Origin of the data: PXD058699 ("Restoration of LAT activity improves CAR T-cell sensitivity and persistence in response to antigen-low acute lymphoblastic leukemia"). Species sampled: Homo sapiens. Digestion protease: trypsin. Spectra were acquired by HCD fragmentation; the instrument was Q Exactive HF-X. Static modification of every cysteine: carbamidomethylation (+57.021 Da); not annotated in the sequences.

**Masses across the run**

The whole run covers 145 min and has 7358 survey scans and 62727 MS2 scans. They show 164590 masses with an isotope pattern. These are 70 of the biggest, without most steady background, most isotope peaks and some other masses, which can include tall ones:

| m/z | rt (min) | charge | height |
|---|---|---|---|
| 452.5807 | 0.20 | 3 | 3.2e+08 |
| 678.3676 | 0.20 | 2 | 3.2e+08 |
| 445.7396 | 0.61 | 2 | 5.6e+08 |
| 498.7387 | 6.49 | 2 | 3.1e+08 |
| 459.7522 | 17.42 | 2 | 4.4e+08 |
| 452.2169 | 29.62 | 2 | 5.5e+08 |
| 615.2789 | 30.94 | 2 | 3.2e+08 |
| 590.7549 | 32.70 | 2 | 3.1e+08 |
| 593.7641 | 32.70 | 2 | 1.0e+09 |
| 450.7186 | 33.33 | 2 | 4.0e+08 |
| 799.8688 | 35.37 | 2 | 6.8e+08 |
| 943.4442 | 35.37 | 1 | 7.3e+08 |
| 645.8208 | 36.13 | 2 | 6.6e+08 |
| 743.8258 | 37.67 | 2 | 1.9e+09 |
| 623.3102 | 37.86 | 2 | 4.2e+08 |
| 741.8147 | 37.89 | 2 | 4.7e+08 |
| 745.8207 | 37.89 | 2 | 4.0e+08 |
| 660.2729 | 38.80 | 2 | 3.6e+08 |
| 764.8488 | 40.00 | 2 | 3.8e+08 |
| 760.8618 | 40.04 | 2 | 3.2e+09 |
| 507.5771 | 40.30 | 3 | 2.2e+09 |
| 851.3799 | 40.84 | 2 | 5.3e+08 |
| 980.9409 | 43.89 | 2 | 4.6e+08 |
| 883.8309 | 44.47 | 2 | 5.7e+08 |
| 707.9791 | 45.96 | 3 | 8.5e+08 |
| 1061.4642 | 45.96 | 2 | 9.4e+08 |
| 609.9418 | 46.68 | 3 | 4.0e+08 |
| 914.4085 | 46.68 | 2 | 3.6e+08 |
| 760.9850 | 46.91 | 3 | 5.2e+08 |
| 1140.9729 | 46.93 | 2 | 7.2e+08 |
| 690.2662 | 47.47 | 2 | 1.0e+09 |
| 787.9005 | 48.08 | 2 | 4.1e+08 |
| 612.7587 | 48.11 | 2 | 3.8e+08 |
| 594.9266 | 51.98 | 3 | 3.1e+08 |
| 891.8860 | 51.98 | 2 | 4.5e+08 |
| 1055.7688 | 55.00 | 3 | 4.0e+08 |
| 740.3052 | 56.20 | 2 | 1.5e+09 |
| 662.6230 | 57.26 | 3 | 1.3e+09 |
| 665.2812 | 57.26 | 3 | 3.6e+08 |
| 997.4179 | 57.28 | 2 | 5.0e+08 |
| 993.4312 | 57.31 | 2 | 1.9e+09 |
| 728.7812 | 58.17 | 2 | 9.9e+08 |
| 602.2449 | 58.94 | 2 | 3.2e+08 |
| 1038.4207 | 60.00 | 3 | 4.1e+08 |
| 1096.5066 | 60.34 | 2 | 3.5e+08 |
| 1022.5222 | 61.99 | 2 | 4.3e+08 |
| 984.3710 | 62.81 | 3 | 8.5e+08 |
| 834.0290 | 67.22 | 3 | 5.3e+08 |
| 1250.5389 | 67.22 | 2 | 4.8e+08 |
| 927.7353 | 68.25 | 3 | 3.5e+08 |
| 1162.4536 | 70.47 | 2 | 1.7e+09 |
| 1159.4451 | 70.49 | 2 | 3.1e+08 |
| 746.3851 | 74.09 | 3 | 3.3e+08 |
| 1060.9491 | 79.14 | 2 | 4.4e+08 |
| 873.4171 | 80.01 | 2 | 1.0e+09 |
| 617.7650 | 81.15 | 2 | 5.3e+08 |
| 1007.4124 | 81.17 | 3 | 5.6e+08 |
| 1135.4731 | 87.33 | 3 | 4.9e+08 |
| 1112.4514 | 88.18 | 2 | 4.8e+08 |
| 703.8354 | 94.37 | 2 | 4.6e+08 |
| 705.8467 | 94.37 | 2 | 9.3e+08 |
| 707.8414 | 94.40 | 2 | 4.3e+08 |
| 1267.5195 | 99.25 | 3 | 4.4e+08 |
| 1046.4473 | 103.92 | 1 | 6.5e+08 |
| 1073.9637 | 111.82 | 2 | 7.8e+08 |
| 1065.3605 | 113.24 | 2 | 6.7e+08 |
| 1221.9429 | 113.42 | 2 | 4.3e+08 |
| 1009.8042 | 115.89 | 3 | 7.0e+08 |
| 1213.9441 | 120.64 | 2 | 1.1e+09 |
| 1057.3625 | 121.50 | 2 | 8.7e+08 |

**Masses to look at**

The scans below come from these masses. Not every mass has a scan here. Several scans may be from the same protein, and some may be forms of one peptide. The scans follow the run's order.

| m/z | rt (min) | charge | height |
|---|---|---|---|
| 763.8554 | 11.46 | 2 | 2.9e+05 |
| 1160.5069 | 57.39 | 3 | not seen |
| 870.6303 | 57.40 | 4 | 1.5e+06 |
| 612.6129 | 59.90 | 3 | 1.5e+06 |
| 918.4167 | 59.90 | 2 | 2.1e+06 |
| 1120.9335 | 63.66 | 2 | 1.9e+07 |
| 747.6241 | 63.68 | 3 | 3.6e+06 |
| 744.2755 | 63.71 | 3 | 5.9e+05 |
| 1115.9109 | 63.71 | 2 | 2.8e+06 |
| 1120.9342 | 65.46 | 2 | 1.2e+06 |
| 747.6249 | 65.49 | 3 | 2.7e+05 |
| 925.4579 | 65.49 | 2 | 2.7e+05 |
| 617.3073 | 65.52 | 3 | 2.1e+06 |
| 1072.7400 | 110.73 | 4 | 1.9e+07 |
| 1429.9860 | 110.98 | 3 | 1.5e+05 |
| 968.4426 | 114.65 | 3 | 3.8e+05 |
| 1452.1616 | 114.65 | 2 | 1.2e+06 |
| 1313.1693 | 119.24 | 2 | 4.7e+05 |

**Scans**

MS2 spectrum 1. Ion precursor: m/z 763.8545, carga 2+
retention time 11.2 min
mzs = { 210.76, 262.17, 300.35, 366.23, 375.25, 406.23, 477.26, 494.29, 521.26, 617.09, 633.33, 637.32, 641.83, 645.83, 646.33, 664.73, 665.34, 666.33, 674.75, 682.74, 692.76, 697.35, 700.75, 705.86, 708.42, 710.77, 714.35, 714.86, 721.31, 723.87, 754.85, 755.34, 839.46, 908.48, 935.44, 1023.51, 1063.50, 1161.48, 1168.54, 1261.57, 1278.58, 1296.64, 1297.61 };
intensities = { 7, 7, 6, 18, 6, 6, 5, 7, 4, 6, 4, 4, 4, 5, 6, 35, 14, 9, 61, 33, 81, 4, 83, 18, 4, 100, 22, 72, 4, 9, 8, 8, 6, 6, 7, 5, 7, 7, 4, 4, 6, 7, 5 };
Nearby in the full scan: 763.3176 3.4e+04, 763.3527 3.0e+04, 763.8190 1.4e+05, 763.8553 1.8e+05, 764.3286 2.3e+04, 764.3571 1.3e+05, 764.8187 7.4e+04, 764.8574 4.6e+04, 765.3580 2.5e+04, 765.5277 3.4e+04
Proposed sequence: K(+4.03)GTDDS(+79.97)MTLQSQK(+4.03) [98%]
From: Histone deacetylase complex subunit SAP18 (SAP18, O00422)
Marked peaks:
262.17,y2-NH3
366.23,y3
406.23,b4
477.26,y4-NH3
494.29,y4
521.26,b5
708.42,y6
714.86,precursor-H3PO4++
721.31,b7-H3PO4
754.85,precursor-H2O++
755.34,precursor-NH3++
839.46,y7
908.48,y8-H3PO4
935.44,b9-H3PO4
1023.51,y9-H3PO4
1063.50,b10-H3PO4
1161.48,b10

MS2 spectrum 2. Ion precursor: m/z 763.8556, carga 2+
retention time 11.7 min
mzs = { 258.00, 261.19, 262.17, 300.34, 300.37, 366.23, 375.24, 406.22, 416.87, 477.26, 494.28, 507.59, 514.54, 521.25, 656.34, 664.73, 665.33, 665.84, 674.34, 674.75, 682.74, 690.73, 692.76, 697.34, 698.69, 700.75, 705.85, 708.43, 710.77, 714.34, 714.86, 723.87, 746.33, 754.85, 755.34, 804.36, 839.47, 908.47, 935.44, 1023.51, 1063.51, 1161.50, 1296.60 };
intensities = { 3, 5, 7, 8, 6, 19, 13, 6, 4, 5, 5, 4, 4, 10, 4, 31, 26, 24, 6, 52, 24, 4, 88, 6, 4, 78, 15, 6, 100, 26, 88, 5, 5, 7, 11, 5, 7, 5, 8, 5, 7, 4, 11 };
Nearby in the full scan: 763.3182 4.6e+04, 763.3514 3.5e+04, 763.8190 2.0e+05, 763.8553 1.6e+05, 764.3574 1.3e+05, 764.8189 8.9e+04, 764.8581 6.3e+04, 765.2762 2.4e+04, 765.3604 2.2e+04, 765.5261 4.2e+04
The same precursor as scan 1 and at about the same time. Recurring here: scan 1's b4, b5, b10, y3, y4, y6 and y7.
Proposed sequence: K(+4.03)GTDDS(+79.97)MTLQSQK(+4.03) [99%]
From: Histone deacetylase complex subunit SAP18 (SAP18, O00422)
Marked peaks:
261.19,y2-H2O
262.17,y2-NH3
366.23,y3
406.22,b4
477.26,y4-NH3
494.28,y4
521.25,b5
708.43,y6
714.86,precursor-H3PO4++
754.85,precursor-H2O++
755.34,precursor-NH3++
839.47,y7
908.47,y8-H3PO4
935.44,b9-H3PO4
1023.51,y9-H3PO4
1063.51,b10-H3PO4
1161.50,b10
1296.60,y12-H3PO4

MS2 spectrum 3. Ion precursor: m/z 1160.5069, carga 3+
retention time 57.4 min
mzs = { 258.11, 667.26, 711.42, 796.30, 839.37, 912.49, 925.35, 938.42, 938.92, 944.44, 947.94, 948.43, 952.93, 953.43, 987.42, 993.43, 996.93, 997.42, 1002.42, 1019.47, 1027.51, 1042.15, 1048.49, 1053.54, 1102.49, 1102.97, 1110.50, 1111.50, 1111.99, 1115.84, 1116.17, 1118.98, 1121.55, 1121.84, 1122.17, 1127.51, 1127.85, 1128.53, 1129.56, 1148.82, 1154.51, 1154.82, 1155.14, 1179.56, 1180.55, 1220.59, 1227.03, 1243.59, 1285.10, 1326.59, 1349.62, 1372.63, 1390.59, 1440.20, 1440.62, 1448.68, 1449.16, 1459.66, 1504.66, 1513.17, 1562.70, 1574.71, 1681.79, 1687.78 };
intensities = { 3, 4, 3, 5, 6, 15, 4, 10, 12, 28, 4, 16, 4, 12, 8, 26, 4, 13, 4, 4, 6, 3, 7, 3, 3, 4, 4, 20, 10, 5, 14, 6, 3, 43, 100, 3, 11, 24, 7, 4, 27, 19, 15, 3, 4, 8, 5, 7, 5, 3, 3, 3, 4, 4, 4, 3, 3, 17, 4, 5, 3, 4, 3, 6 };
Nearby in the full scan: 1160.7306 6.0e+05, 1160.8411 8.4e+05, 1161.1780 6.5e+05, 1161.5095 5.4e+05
Proposed sequence: QEVES(+79.97)EEEK(+4.03)PDR(+6.02)MDIDSEDTDSNTSLQTR(+6.02) [99%]
From: Cysteine-rich protein 2-binding protein (KAT14, Q9H8E8)
Marked peaks:
258.11,b2
711.42,y6
839.37,b13++
912.49,y8
953.43,b15++
1002.42,b16-NH3++
1027.51,y9
1048.49,y18++
1118.98,b18++
1127.85,precursor-H3PO4+++
1154.51,y20++
1154.82,precursor-NH3+++
1220.59,y21++
1243.59,y11
1285.10,y22++
1349.62,y23++
1372.63,y12
1448.68,b12-H3PO4
1459.66,y13
1513.17,y26-H3PO4++
1562.70,y27-H3PO4++
1574.71,y14
1687.78,y15

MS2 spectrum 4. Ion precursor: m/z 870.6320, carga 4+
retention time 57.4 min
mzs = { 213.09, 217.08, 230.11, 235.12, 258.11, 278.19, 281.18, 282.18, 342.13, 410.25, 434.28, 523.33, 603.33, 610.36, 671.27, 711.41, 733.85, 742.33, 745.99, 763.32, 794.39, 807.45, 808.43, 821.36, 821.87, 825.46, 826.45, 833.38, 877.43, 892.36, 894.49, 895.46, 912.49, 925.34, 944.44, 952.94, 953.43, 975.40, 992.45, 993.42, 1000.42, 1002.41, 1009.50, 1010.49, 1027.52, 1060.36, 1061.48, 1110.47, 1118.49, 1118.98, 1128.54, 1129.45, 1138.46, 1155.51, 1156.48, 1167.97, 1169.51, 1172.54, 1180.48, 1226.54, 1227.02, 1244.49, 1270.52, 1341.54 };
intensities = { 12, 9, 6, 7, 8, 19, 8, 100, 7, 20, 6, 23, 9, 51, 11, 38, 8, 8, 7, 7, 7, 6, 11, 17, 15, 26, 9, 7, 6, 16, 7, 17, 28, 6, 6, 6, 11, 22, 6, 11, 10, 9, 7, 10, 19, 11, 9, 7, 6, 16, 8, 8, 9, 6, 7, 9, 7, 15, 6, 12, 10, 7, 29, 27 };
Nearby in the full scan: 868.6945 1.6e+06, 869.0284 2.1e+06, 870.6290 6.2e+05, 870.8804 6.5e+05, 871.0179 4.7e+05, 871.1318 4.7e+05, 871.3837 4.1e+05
The same neutral mass as scan 3, at another charge and at about the same time. The peaks in common include scan 3's b2, y6, y8 and y9.
Proposed sequence: QEVES(+79.97)EEEK(+4.03)PDR(+6.02)MDIDSEDTDSNTSLQTR(+6.02) [70%] or QEVESEEEK(+4.03)PDR(+6.02)MDIDS(+79.97)EDTDSNTSLQTR(+6.02) [20%]
The fragments leave the site open.
From: Cysteine-rich protein 2-binding protein (KAT14, Q9H8E8)
Marked peaks, taking the likeliest candidate:
213.09,PD internal
217.08,SE internal
230.11,a2
258.11,b2
410.25,y3
523.33,y4
610.36,y5
711.41,y6
807.45,y7-H2O
808.43,y7-NH3
825.46,y7
895.46,y8-NH3
912.49,y8
1002.41,b16-NH3++
1009.50,y9-H2O
1010.49,y9-NH3
1027.52,y9
1167.97,b19-NH3++
1227.02,b20++

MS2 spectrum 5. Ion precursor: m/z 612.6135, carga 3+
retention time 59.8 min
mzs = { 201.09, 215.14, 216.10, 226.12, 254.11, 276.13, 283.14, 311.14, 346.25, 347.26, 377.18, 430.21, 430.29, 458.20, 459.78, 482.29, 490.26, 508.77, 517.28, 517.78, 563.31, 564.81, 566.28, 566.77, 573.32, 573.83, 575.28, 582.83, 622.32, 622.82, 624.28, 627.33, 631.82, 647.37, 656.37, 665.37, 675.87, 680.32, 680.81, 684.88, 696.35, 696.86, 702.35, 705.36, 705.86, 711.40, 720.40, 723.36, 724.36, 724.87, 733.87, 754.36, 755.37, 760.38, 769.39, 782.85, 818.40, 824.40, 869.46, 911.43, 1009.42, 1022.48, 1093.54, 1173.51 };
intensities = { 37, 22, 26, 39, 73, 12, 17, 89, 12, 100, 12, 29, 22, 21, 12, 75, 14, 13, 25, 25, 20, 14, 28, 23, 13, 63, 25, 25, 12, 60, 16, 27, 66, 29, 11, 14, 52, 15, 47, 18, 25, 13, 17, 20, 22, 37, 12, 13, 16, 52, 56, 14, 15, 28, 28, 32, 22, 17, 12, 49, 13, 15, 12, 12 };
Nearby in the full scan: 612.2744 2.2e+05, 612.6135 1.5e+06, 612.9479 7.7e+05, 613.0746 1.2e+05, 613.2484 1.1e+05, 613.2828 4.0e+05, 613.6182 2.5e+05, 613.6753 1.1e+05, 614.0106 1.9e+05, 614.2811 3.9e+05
Proposed sequence: EAAGFLDR(+6.02)S(+79.97)TSST(+79.97)PVK(+4.03) [30%] or EAAGFLDR(+6.02)ST(+79.97)SST(+79.97)PVK(+4.03) [25%] or EAAGFLDR(+6.02)STS(+79.97)ST(+79.97)PVK(+4.03) [15%] or EAAGFLDR(+6.02)S(+79.97)TS(+79.97)STPVK(+4.03) [10%] or anything else [20%]
The fragments leave the site open.
From: Cysteine-rich protein 2-binding protein (KAT14, Q9H8E8), if the peptide is right
Marked peaks, taking the likeliest candidate:
201.09,b2
254.11,b3-H2O
276.13,AGF internal
311.14,b4-H2O
347.26,y3
430.29,y4-H3PO4
458.20,b5-H2O
575.28,y10-H3PO4++
624.28,y10++
631.82,y11-H3PO4++
680.81,y11++
702.35,y6
705.36,y12-H3PO4++
705.86,y12-H3PO4++ isotope
733.87,y13-H3PO4++
754.36,y12++
769.39,y14-H3PO4++
782.85,y13++

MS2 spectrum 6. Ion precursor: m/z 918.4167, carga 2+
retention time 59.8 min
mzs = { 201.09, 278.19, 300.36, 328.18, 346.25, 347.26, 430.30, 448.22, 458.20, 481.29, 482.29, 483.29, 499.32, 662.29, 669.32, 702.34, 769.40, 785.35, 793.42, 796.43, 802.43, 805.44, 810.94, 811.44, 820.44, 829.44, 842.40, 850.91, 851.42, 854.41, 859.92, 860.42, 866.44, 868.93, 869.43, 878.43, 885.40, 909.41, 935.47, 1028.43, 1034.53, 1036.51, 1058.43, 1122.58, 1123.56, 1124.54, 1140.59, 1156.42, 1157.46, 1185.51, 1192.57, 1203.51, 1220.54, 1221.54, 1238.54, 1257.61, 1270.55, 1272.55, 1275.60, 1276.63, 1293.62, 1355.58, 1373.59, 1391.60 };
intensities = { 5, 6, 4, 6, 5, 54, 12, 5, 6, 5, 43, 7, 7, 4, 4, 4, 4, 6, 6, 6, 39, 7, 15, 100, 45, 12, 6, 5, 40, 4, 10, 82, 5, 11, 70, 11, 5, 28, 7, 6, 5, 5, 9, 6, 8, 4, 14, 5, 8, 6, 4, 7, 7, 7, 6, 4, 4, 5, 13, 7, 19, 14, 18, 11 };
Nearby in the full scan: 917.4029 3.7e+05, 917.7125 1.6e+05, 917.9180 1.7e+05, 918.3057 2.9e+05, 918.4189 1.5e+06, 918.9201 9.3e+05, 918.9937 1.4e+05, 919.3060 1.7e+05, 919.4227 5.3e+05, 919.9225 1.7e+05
Proposed sequence: EAAGFLDR(+6.02)S(+79.97)TSST(+79.97)PVK(+4.03) [50%] or EAAGFLDR(+6.02)ST(+79.97)SST(+79.97)PVK(+4.03) [20%] or EAAGFLDR(+6.02)STS(+79.97)ST(+79.97)PVK(+4.03) [5%] or EAAGFLDR(+6.02)S(+79.97)TS(+79.97)STPVK(+4.03) [5%] or anything else [20%]
The fragments leave the site open.
From: Cysteine-rich protein 2-binding protein (KAT14, Q9H8E8)
Marked peaks, taking the likeliest candidate:
201.09,b2
347.26,y3
430.30,y4-H3PO4
458.20,b5-H2O
702.34,y6
769.40,y14-H3PO4++
866.44,b8
869.43,precursor-H3PO4++
909.41,precursor-H2O++
935.47,b9-H3PO4
1034.53,y9-H3PO4
1036.51,b10-H3PO4
1123.56,b11-H3PO4
1203.51,b11-H2O
1221.54,b11
1391.60,b13-H3PO4

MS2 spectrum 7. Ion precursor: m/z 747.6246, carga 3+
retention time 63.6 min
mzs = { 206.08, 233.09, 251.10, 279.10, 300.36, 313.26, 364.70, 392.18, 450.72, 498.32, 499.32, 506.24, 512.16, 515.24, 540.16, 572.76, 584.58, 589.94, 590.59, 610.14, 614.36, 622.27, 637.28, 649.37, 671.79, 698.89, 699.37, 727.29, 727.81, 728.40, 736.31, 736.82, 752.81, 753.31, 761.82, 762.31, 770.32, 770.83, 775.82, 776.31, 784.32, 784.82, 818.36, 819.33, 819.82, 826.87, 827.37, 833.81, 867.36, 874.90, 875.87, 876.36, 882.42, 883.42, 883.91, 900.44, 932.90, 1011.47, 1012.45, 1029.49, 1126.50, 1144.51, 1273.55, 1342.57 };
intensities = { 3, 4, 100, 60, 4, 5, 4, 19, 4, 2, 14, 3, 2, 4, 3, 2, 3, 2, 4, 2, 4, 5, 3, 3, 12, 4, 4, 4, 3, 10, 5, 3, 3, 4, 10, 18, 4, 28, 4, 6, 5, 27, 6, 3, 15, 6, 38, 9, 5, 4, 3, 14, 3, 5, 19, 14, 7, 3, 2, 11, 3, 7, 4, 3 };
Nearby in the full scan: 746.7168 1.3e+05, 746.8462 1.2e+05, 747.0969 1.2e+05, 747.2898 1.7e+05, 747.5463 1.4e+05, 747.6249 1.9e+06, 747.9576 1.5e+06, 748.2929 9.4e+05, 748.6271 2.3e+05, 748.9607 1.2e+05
Proposed sequence: DYLLS(+79.97)ES(+79.97)EDEGDNDGER(+6.02)K(+4.03) [99%]
From: U3 small nucleolar RNA-associated protein 14 homolog A (UTP14A, Q9BVJ6)
Marked peaks:
251.10,a2
279.10,b2
313.26,y2
364.70,y6++
392.18,b3
450.72,y8++
499.32,y4
506.24,y9-H2O++
515.24,y9++
572.76,y10++
614.36,y5
637.28,y11++
671.79,y12-H3PO4++
728.40,y6
736.31,y13-H3PO4++
776.31,y13-H2O++
819.82,y14-H3PO4++
876.36,y15-H3PO4++
882.42,y8-H2O
883.42,y8-NH3
900.44,y8
932.90,y16-H3PO4++
1011.47,y9-H2O
1012.45,y9-NH3
1029.49,y9
1126.50,y10-H2O
1144.51,y10
1273.55,y11
1342.57,y12-H3PO4

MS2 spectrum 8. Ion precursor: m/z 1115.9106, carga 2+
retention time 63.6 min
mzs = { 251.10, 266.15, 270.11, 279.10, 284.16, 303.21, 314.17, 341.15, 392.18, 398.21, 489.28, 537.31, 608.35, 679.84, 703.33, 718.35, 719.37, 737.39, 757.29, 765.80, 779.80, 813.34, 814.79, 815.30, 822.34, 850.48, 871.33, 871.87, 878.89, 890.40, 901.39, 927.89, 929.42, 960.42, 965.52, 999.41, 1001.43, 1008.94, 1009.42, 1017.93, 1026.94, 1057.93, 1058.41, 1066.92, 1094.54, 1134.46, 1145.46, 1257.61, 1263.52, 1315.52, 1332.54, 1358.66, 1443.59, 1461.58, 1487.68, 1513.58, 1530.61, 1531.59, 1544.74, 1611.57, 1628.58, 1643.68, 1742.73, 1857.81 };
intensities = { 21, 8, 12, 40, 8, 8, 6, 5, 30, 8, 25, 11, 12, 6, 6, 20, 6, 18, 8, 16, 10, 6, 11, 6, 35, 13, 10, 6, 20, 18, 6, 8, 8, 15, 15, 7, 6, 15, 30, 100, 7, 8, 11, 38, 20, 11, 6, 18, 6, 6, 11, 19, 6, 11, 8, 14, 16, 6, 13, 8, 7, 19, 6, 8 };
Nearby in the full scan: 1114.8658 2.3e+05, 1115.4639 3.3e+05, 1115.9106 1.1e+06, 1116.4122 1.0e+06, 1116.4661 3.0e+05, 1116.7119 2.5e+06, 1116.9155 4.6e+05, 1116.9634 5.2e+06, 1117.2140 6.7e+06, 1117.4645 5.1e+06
Against scan 7, the neutral mass is about 10.05 Da lighter. Shared peaks include scan 7's b2 and b3. Shifted by that mass: that scan's y2 to 303.21, y4 to 489.28, y6 to 718.35, y8 to 890.40, y10 to 1134.46.
Proposed sequence: DYLLS(+79.97)ES(+79.97)EDEGDNDGERK [99%]
From: U3 small nucleolar RNA-associated protein 14 homolog A (UTP14A, Q9BVJ6)
Marked peaks:
251.10,a2
279.10,b2
303.21,y2
392.18,b3
489.28,y4
703.33,b6-H3PO4
718.35,y6
814.79,y14-H3PO4++
871.33,y15-H3PO4++
890.40,y8
927.89,y16-H3PO4++
1001.43,y9-H2O
1058.41,y17++
1066.92,precursor-H3PO4++
1134.46,y10
1263.52,y11
1332.54,y12-H3PO4
1461.58,y13-H3PO4
1628.58,y14-H3PO4

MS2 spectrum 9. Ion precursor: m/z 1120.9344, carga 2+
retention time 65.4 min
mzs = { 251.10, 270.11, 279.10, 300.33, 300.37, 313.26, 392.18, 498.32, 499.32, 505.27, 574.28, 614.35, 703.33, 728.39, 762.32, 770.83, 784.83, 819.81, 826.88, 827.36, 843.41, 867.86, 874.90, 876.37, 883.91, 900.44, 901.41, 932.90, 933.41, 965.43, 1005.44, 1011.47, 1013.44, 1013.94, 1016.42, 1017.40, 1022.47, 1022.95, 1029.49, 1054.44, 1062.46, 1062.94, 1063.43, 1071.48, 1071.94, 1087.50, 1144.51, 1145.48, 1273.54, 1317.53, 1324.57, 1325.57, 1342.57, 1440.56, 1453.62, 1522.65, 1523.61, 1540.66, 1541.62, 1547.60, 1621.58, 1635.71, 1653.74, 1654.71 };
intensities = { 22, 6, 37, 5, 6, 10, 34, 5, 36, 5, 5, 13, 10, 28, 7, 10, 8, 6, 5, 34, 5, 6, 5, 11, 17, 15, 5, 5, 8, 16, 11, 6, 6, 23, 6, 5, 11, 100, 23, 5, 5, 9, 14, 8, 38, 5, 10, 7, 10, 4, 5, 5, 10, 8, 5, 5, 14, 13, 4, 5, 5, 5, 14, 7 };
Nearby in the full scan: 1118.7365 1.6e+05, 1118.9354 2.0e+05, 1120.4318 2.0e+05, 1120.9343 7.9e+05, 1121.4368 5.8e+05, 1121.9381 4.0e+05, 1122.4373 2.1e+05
Same neutral mass as scan 7, in a different charge state, but 2 min later. Shared peaks include that scan's b3, y2, y4, y5, y6, y8, y9 and y10.
Proposed sequence: DYLLS(+79.97)ES(+79.97)EDEGDNDGER(+6.02)K(+4.03) [99%]
From: U3 small nucleolar RNA-associated protein 14 homolog A (UTP14A, Q9BVJ6)
Marked peaks:
251.10,a2
279.10,b2
313.26,y2
392.18,b3
499.32,y4
505.27,b4
574.28,b5-H3PO4
614.35,y5
703.33,b6-H3PO4
728.39,y6
819.81,y14-H3PO4++
843.41,y7
900.44,y8
932.90,y16-H3PO4++
933.41,y16-H3PO4++ isotope
1011.47,y9-H2O
1029.49,y9
1071.94,precursor-H3PO4++
1144.51,y10
1342.57,y12-H3PO4
1440.56,y12

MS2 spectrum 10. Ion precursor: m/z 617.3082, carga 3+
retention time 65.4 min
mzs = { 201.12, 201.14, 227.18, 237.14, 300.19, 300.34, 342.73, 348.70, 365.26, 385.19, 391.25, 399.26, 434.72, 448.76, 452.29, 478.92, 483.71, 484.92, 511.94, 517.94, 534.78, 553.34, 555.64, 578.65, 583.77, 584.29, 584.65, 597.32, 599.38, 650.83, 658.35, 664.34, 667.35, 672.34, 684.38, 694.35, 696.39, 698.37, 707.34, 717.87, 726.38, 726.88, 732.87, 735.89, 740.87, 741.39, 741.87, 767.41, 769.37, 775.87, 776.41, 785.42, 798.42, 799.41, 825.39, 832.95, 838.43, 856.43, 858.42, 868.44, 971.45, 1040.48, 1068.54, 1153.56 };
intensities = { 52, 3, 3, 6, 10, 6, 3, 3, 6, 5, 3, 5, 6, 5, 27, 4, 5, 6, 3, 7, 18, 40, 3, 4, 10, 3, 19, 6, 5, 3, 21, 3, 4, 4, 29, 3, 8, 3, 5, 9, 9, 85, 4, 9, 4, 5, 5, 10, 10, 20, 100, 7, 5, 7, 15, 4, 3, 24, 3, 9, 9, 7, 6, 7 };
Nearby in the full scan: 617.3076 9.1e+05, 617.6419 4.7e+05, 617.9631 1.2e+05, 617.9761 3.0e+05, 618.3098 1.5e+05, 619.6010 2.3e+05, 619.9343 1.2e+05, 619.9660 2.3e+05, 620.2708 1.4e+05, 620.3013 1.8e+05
Proposed sequence: SLVHR(+6.02)LS(+79.97)DGDMTSALR(+6.02) [99%]
From: ATR-interacting protein (ATRIP, Q8WXE1)
Marked peaks:
201.12,b2
237.14,VH internal
300.19,b3
365.26,y3
391.25,b7-H3PO4++
399.26,VHR(+6.02) internal
448.76,b8-H3PO4++
452.29,y4
534.78,b10-H3PO4++
553.34,y5
583.77,b10++
584.65,precursor-H3PO4+++
599.38,b5
650.83,b12-H3PO4++
658.35,y12-H3PO4++
667.35,y6-NH3
684.38,y6
694.35,b13-H3PO4++
707.34,y12++
726.88,y13-H3PO4++
775.87,y13++
776.41,y14-H3PO4++
799.41,y7
825.39,y14++
832.95,y15-H3PO4++
838.43,y8-H2O
856.43,y8
971.45,y9
1040.48,y10-H3PO4
1153.56,y11-H3PO4

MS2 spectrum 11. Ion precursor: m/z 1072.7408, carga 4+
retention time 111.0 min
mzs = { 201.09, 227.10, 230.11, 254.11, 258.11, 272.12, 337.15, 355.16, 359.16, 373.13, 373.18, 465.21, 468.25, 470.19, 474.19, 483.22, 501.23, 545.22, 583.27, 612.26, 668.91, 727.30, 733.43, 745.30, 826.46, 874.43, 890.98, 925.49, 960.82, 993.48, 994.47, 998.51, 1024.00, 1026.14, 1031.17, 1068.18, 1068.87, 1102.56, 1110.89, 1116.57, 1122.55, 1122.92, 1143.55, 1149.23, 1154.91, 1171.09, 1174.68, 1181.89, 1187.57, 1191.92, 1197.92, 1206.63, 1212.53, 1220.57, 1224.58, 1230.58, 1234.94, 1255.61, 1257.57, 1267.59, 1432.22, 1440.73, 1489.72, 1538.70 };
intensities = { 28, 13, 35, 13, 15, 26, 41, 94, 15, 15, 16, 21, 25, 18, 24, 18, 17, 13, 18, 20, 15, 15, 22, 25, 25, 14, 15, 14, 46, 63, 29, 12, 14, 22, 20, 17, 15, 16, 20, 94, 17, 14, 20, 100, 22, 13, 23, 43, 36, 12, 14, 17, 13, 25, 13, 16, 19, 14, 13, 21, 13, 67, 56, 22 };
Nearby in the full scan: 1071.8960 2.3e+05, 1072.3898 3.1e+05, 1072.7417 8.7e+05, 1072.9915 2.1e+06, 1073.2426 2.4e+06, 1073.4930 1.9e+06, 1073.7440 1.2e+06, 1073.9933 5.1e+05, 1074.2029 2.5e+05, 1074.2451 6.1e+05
Proposed sequence: EAATQEDPEQLPELEAHGVS(+79.97)ES(+79.97)EGEER(+6.02)PVAEEEILLR(+6.02) [90%]
From: U3 small nucleolar RNA-associated protein 14 homolog A (UTP14A, Q9BVJ6)
Marked peaks:
201.09,b2
254.11,b3-H2O
272.12,b3
355.16,b4-H2O
359.16,TQE internal
373.13,QED internal
373.18,b4
468.25,PEQL internal
470.19,QEDP internal
474.19,TQED internal
483.22,b5-H2O
501.23,b5
612.26,b6-H2O
668.91,y11++
727.30,b7-H2O
733.43,y12++
745.30,b7
826.46,y14++
890.98,y15++
925.49,y16-H3PO4++
1026.14,y26+++
1174.68,y10
1181.89,y30+++
1212.53,b11
1255.61,y22-H3PO4++
1489.72,y26-H3PO4++
1538.70,y26++

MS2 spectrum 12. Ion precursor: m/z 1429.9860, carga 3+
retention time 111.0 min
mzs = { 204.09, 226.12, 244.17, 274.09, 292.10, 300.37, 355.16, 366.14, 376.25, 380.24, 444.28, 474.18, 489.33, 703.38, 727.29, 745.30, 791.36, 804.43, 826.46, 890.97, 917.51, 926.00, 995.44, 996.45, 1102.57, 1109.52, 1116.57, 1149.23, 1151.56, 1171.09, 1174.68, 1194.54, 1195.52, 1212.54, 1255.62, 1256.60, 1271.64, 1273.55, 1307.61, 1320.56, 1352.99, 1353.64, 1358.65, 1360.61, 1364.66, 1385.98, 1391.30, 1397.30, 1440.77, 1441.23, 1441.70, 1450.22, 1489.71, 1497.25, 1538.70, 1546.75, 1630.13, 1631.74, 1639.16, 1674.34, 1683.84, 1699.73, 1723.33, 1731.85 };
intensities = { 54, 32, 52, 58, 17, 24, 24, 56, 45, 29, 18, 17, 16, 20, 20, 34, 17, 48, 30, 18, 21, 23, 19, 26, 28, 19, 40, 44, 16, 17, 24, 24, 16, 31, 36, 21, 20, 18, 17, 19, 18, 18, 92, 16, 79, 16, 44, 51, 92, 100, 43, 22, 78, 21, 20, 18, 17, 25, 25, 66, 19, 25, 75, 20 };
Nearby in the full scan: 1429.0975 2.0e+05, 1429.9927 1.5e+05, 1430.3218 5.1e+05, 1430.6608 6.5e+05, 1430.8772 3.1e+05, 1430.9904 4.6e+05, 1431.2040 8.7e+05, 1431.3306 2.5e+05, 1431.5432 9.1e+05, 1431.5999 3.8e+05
Same neutral mass as scan 11, in a different charge state and at about the same time. The peaks in common include that scan's b7, b11, y10, y14++, y15++ and y26++.
Proposed sequence: EAATQEDPEQLPELEAHGVS(+79.97)ES(+79.97)EGEER(+6.02)PVAEEEILLR(+6.02) [60%] or anything else [40%]
From: U3 small nucleolar RNA-associated protein 14 homolog A (UTP14A, Q9BVJ6), if the peptide is right
Marked peaks:
355.16,b4-H2O
474.18,TQED internal
727.29,b7-H2O
745.30,b7
826.46,y14++
890.97,y15++
1151.56,y20-H3PO4++
1174.68,y10
1194.54,b11-H2O
1195.52,b11-NH3
1212.54,b11
1255.62,y22-H3PO4++
1360.61,y23-NH3++
1397.30,precursor-H3PO4+++
1489.71,y26-H3PO4++
1538.70,y26++
1723.33,y30-H3PO4++

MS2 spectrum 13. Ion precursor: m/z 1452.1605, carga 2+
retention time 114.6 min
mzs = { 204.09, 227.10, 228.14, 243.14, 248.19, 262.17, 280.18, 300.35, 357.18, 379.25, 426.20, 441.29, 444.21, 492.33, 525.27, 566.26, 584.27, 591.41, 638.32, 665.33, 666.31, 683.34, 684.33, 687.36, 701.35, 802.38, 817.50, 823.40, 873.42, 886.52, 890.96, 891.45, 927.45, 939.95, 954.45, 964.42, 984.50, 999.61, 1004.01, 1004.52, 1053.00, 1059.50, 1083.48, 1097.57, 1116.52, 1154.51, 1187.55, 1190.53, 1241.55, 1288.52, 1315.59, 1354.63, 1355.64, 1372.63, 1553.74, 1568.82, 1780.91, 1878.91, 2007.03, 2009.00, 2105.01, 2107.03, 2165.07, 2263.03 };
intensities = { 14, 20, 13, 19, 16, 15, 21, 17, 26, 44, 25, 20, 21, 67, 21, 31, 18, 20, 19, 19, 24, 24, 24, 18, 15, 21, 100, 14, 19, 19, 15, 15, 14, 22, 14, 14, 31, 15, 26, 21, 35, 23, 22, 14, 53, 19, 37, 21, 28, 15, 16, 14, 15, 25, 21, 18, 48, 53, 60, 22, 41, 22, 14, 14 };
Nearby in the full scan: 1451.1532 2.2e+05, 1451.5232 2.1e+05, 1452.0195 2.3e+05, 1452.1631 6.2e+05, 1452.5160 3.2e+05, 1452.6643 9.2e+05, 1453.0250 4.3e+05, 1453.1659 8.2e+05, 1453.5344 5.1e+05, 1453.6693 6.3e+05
Proposed sequence: LENSVSAPEPDIS(+79.97)EEELS(+79.97)PEVIVEK(+4.03) [99%]
From: Zinc finger protein 184 (ZNF184, Q99676)
Marked peaks:
227.10,PE internal
243.14,b2
262.17,y2-H2O
280.18,y2
357.18,b3
379.25,y3
426.20,b4-H2O
444.21,b4
492.33,y4
525.27,b5-H2O
591.41,y5
683.34,b7-H2O
684.33,b7-NH3
701.35,b7
817.50,y7
886.52,y8-H3PO4
927.45,b9
939.95,y16-H3PO4++
984.50,y8
999.61,y9-H3PO4
1053.00,y18-H3PO4++
1097.57,y9
1553.74,y13-H3PO4
1878.91,y16-H3PO4
2105.01,y18-H3PO4

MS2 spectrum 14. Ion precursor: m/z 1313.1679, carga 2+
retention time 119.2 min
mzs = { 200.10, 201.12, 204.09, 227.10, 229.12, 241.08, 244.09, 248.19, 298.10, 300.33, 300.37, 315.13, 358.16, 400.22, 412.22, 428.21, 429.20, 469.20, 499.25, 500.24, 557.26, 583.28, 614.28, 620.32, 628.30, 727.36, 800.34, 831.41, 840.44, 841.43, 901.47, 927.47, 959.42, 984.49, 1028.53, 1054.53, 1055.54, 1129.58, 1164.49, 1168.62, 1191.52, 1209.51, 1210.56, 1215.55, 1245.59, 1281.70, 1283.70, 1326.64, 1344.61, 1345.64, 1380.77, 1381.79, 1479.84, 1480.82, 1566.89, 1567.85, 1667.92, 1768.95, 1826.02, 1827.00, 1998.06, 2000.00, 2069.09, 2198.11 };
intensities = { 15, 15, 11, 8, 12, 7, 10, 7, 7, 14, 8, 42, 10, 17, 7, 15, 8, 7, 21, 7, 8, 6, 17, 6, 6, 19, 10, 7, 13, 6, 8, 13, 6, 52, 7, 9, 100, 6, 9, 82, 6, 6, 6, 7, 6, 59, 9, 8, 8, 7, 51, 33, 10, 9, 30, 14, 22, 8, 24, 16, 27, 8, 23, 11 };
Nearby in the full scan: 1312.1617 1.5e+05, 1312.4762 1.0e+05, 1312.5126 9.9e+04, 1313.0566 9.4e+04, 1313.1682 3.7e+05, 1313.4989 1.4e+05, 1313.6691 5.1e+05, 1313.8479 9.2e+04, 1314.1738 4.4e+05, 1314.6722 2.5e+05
Proposed sequence: AQDIEAGDGTTSVVIIAGSLLDSCTK(+4.03) [99%]
From: T-complex protein 1 subunit delta (CCT4, P50991)
Marked peaks:
200.10,b2
201.12,SL internal
229.12,DI internal
244.09,QD internal
298.10,b3-NH3
315.13,b3
358.16,DIE internal
400.22,a4
412.22,y3
428.21,b4
429.20,DIEA internal
499.25,y4
557.26,b5
614.28,y5
628.30,b6
727.36,y6
800.34,b8
840.44,y7
927.47,y8
984.49,y9
1055.54,y10
1168.62,y11
1281.70,y12
1344.61,b14
1380.77,y13
1479.84,y14
1566.89,y15
1667.92,y16
1768.95,y17
1998.06,y20
2069.09,y21
2198.11,y22

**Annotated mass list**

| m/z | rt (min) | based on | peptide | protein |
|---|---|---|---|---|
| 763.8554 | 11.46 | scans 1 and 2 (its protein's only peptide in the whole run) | K(+4.03)GTDDS(+79.97)MTLQSQK(+4.03) | SAP18 (rests on one peptide) |
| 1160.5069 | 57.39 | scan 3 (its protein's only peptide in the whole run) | QEVES(+79.97)EEEK(+4.03)PDR(+6.02)MDIDSEDTDSNTSLQTR(+6.02) | KAT14 (rests on one peptide) |
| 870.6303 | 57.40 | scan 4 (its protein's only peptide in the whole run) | QEVES(+79.97)EEEK(+4.03)PDR(+6.02)MDIDSEDTDSNTSLQTR(+6.02) (site uncertain) | KAT14 (rests on one peptide) |
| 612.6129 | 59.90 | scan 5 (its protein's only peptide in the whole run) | EAAGFLDR(+6.02)S(+79.97)TSST(+79.97)PVK(+4.03) (only a guess) | KAT14, if the peptide is right (rests on one peptide) |
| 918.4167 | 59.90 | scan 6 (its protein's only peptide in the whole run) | EAAGFLDR(+6.02)S(+79.97)TSST(+79.97)PVK(+4.03) (site uncertain) | KAT14 (rests on one peptide) |
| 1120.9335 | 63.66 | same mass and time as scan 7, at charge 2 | DYLLS(+79.97)ES(+79.97)EDEGDNDGER(+6.02)K(+4.03) | UTP14A |
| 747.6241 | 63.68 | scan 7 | DYLLS(+79.97)ES(+79.97)EDEGDNDGER(+6.02)K(+4.03) | UTP14A |
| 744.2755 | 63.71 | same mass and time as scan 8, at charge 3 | DYLLS(+79.97)ES(+79.97)EDEGDNDGERK | UTP14A |
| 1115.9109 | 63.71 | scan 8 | DYLLS(+79.97)ES(+79.97)EDEGDNDGERK | UTP14A |
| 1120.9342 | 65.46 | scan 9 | DYLLS(+79.97)ES(+79.97)EDEGDNDGER(+6.02)K(+4.03) | UTP14A |
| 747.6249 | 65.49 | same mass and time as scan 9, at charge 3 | DYLLS(+79.97)ES(+79.97)EDEGDNDGER(+6.02)K(+4.03) | UTP14A |
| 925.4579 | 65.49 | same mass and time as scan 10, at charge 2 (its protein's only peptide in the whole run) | SLVHR(+6.02)LS(+79.97)DGDMTSALR(+6.02) | ATRIP (rests on one peptide) |
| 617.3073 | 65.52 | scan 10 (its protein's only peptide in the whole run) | SLVHR(+6.02)LS(+79.97)DGDMTSALR(+6.02) | ATRIP (rests on one peptide) |
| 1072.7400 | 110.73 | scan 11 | EAATQEDPEQLPELEAHGVS(+79.97)ES(+79.97)EGEER(+6.02)PVAEEEILLR(+6.02) | UTP14A |
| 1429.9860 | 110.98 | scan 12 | EAATQEDPEQLPELEAHGVS(+79.97)ES(+79.97)EGEER(+6.02)PVAEEEILLR(+6.02) (uncertain) | UTP14A, if the peptide is right |
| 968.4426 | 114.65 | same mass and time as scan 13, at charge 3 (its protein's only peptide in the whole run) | LENSVSAPEPDIS(+79.97)EEELS(+79.97)PEVIVEK(+4.03) | ZNF184 (rests on one peptide) |
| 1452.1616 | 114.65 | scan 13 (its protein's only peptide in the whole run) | LENSVSAPEPDIS(+79.97)EEELS(+79.97)PEVIVEK(+4.03) | ZNF184 (rests on one peptide) |
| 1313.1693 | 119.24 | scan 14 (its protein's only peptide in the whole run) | AQDIEAGDGTTSVVIIAGSLLDSCTK(+4.03) | CCT4 (rests on one peptide) |

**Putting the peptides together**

- Scans 3, 4 and 6: 2 peptides of Cysteine-rich protein 2-binding protein (KAT14, Q9H8E8). These scans cover residues 277-292 and 412-440 of its 782 residues. Scan 5 may belong here too.
- Scans 7, 8, 9 and 11: 2 peptides of U3 small nucleolar RNA-associated protein 14 homolog A (UTP14A, Q9BVJ6). These scans cover residues 25-42 and 386-422 of its 771 residues. Scan 12 may belong here too.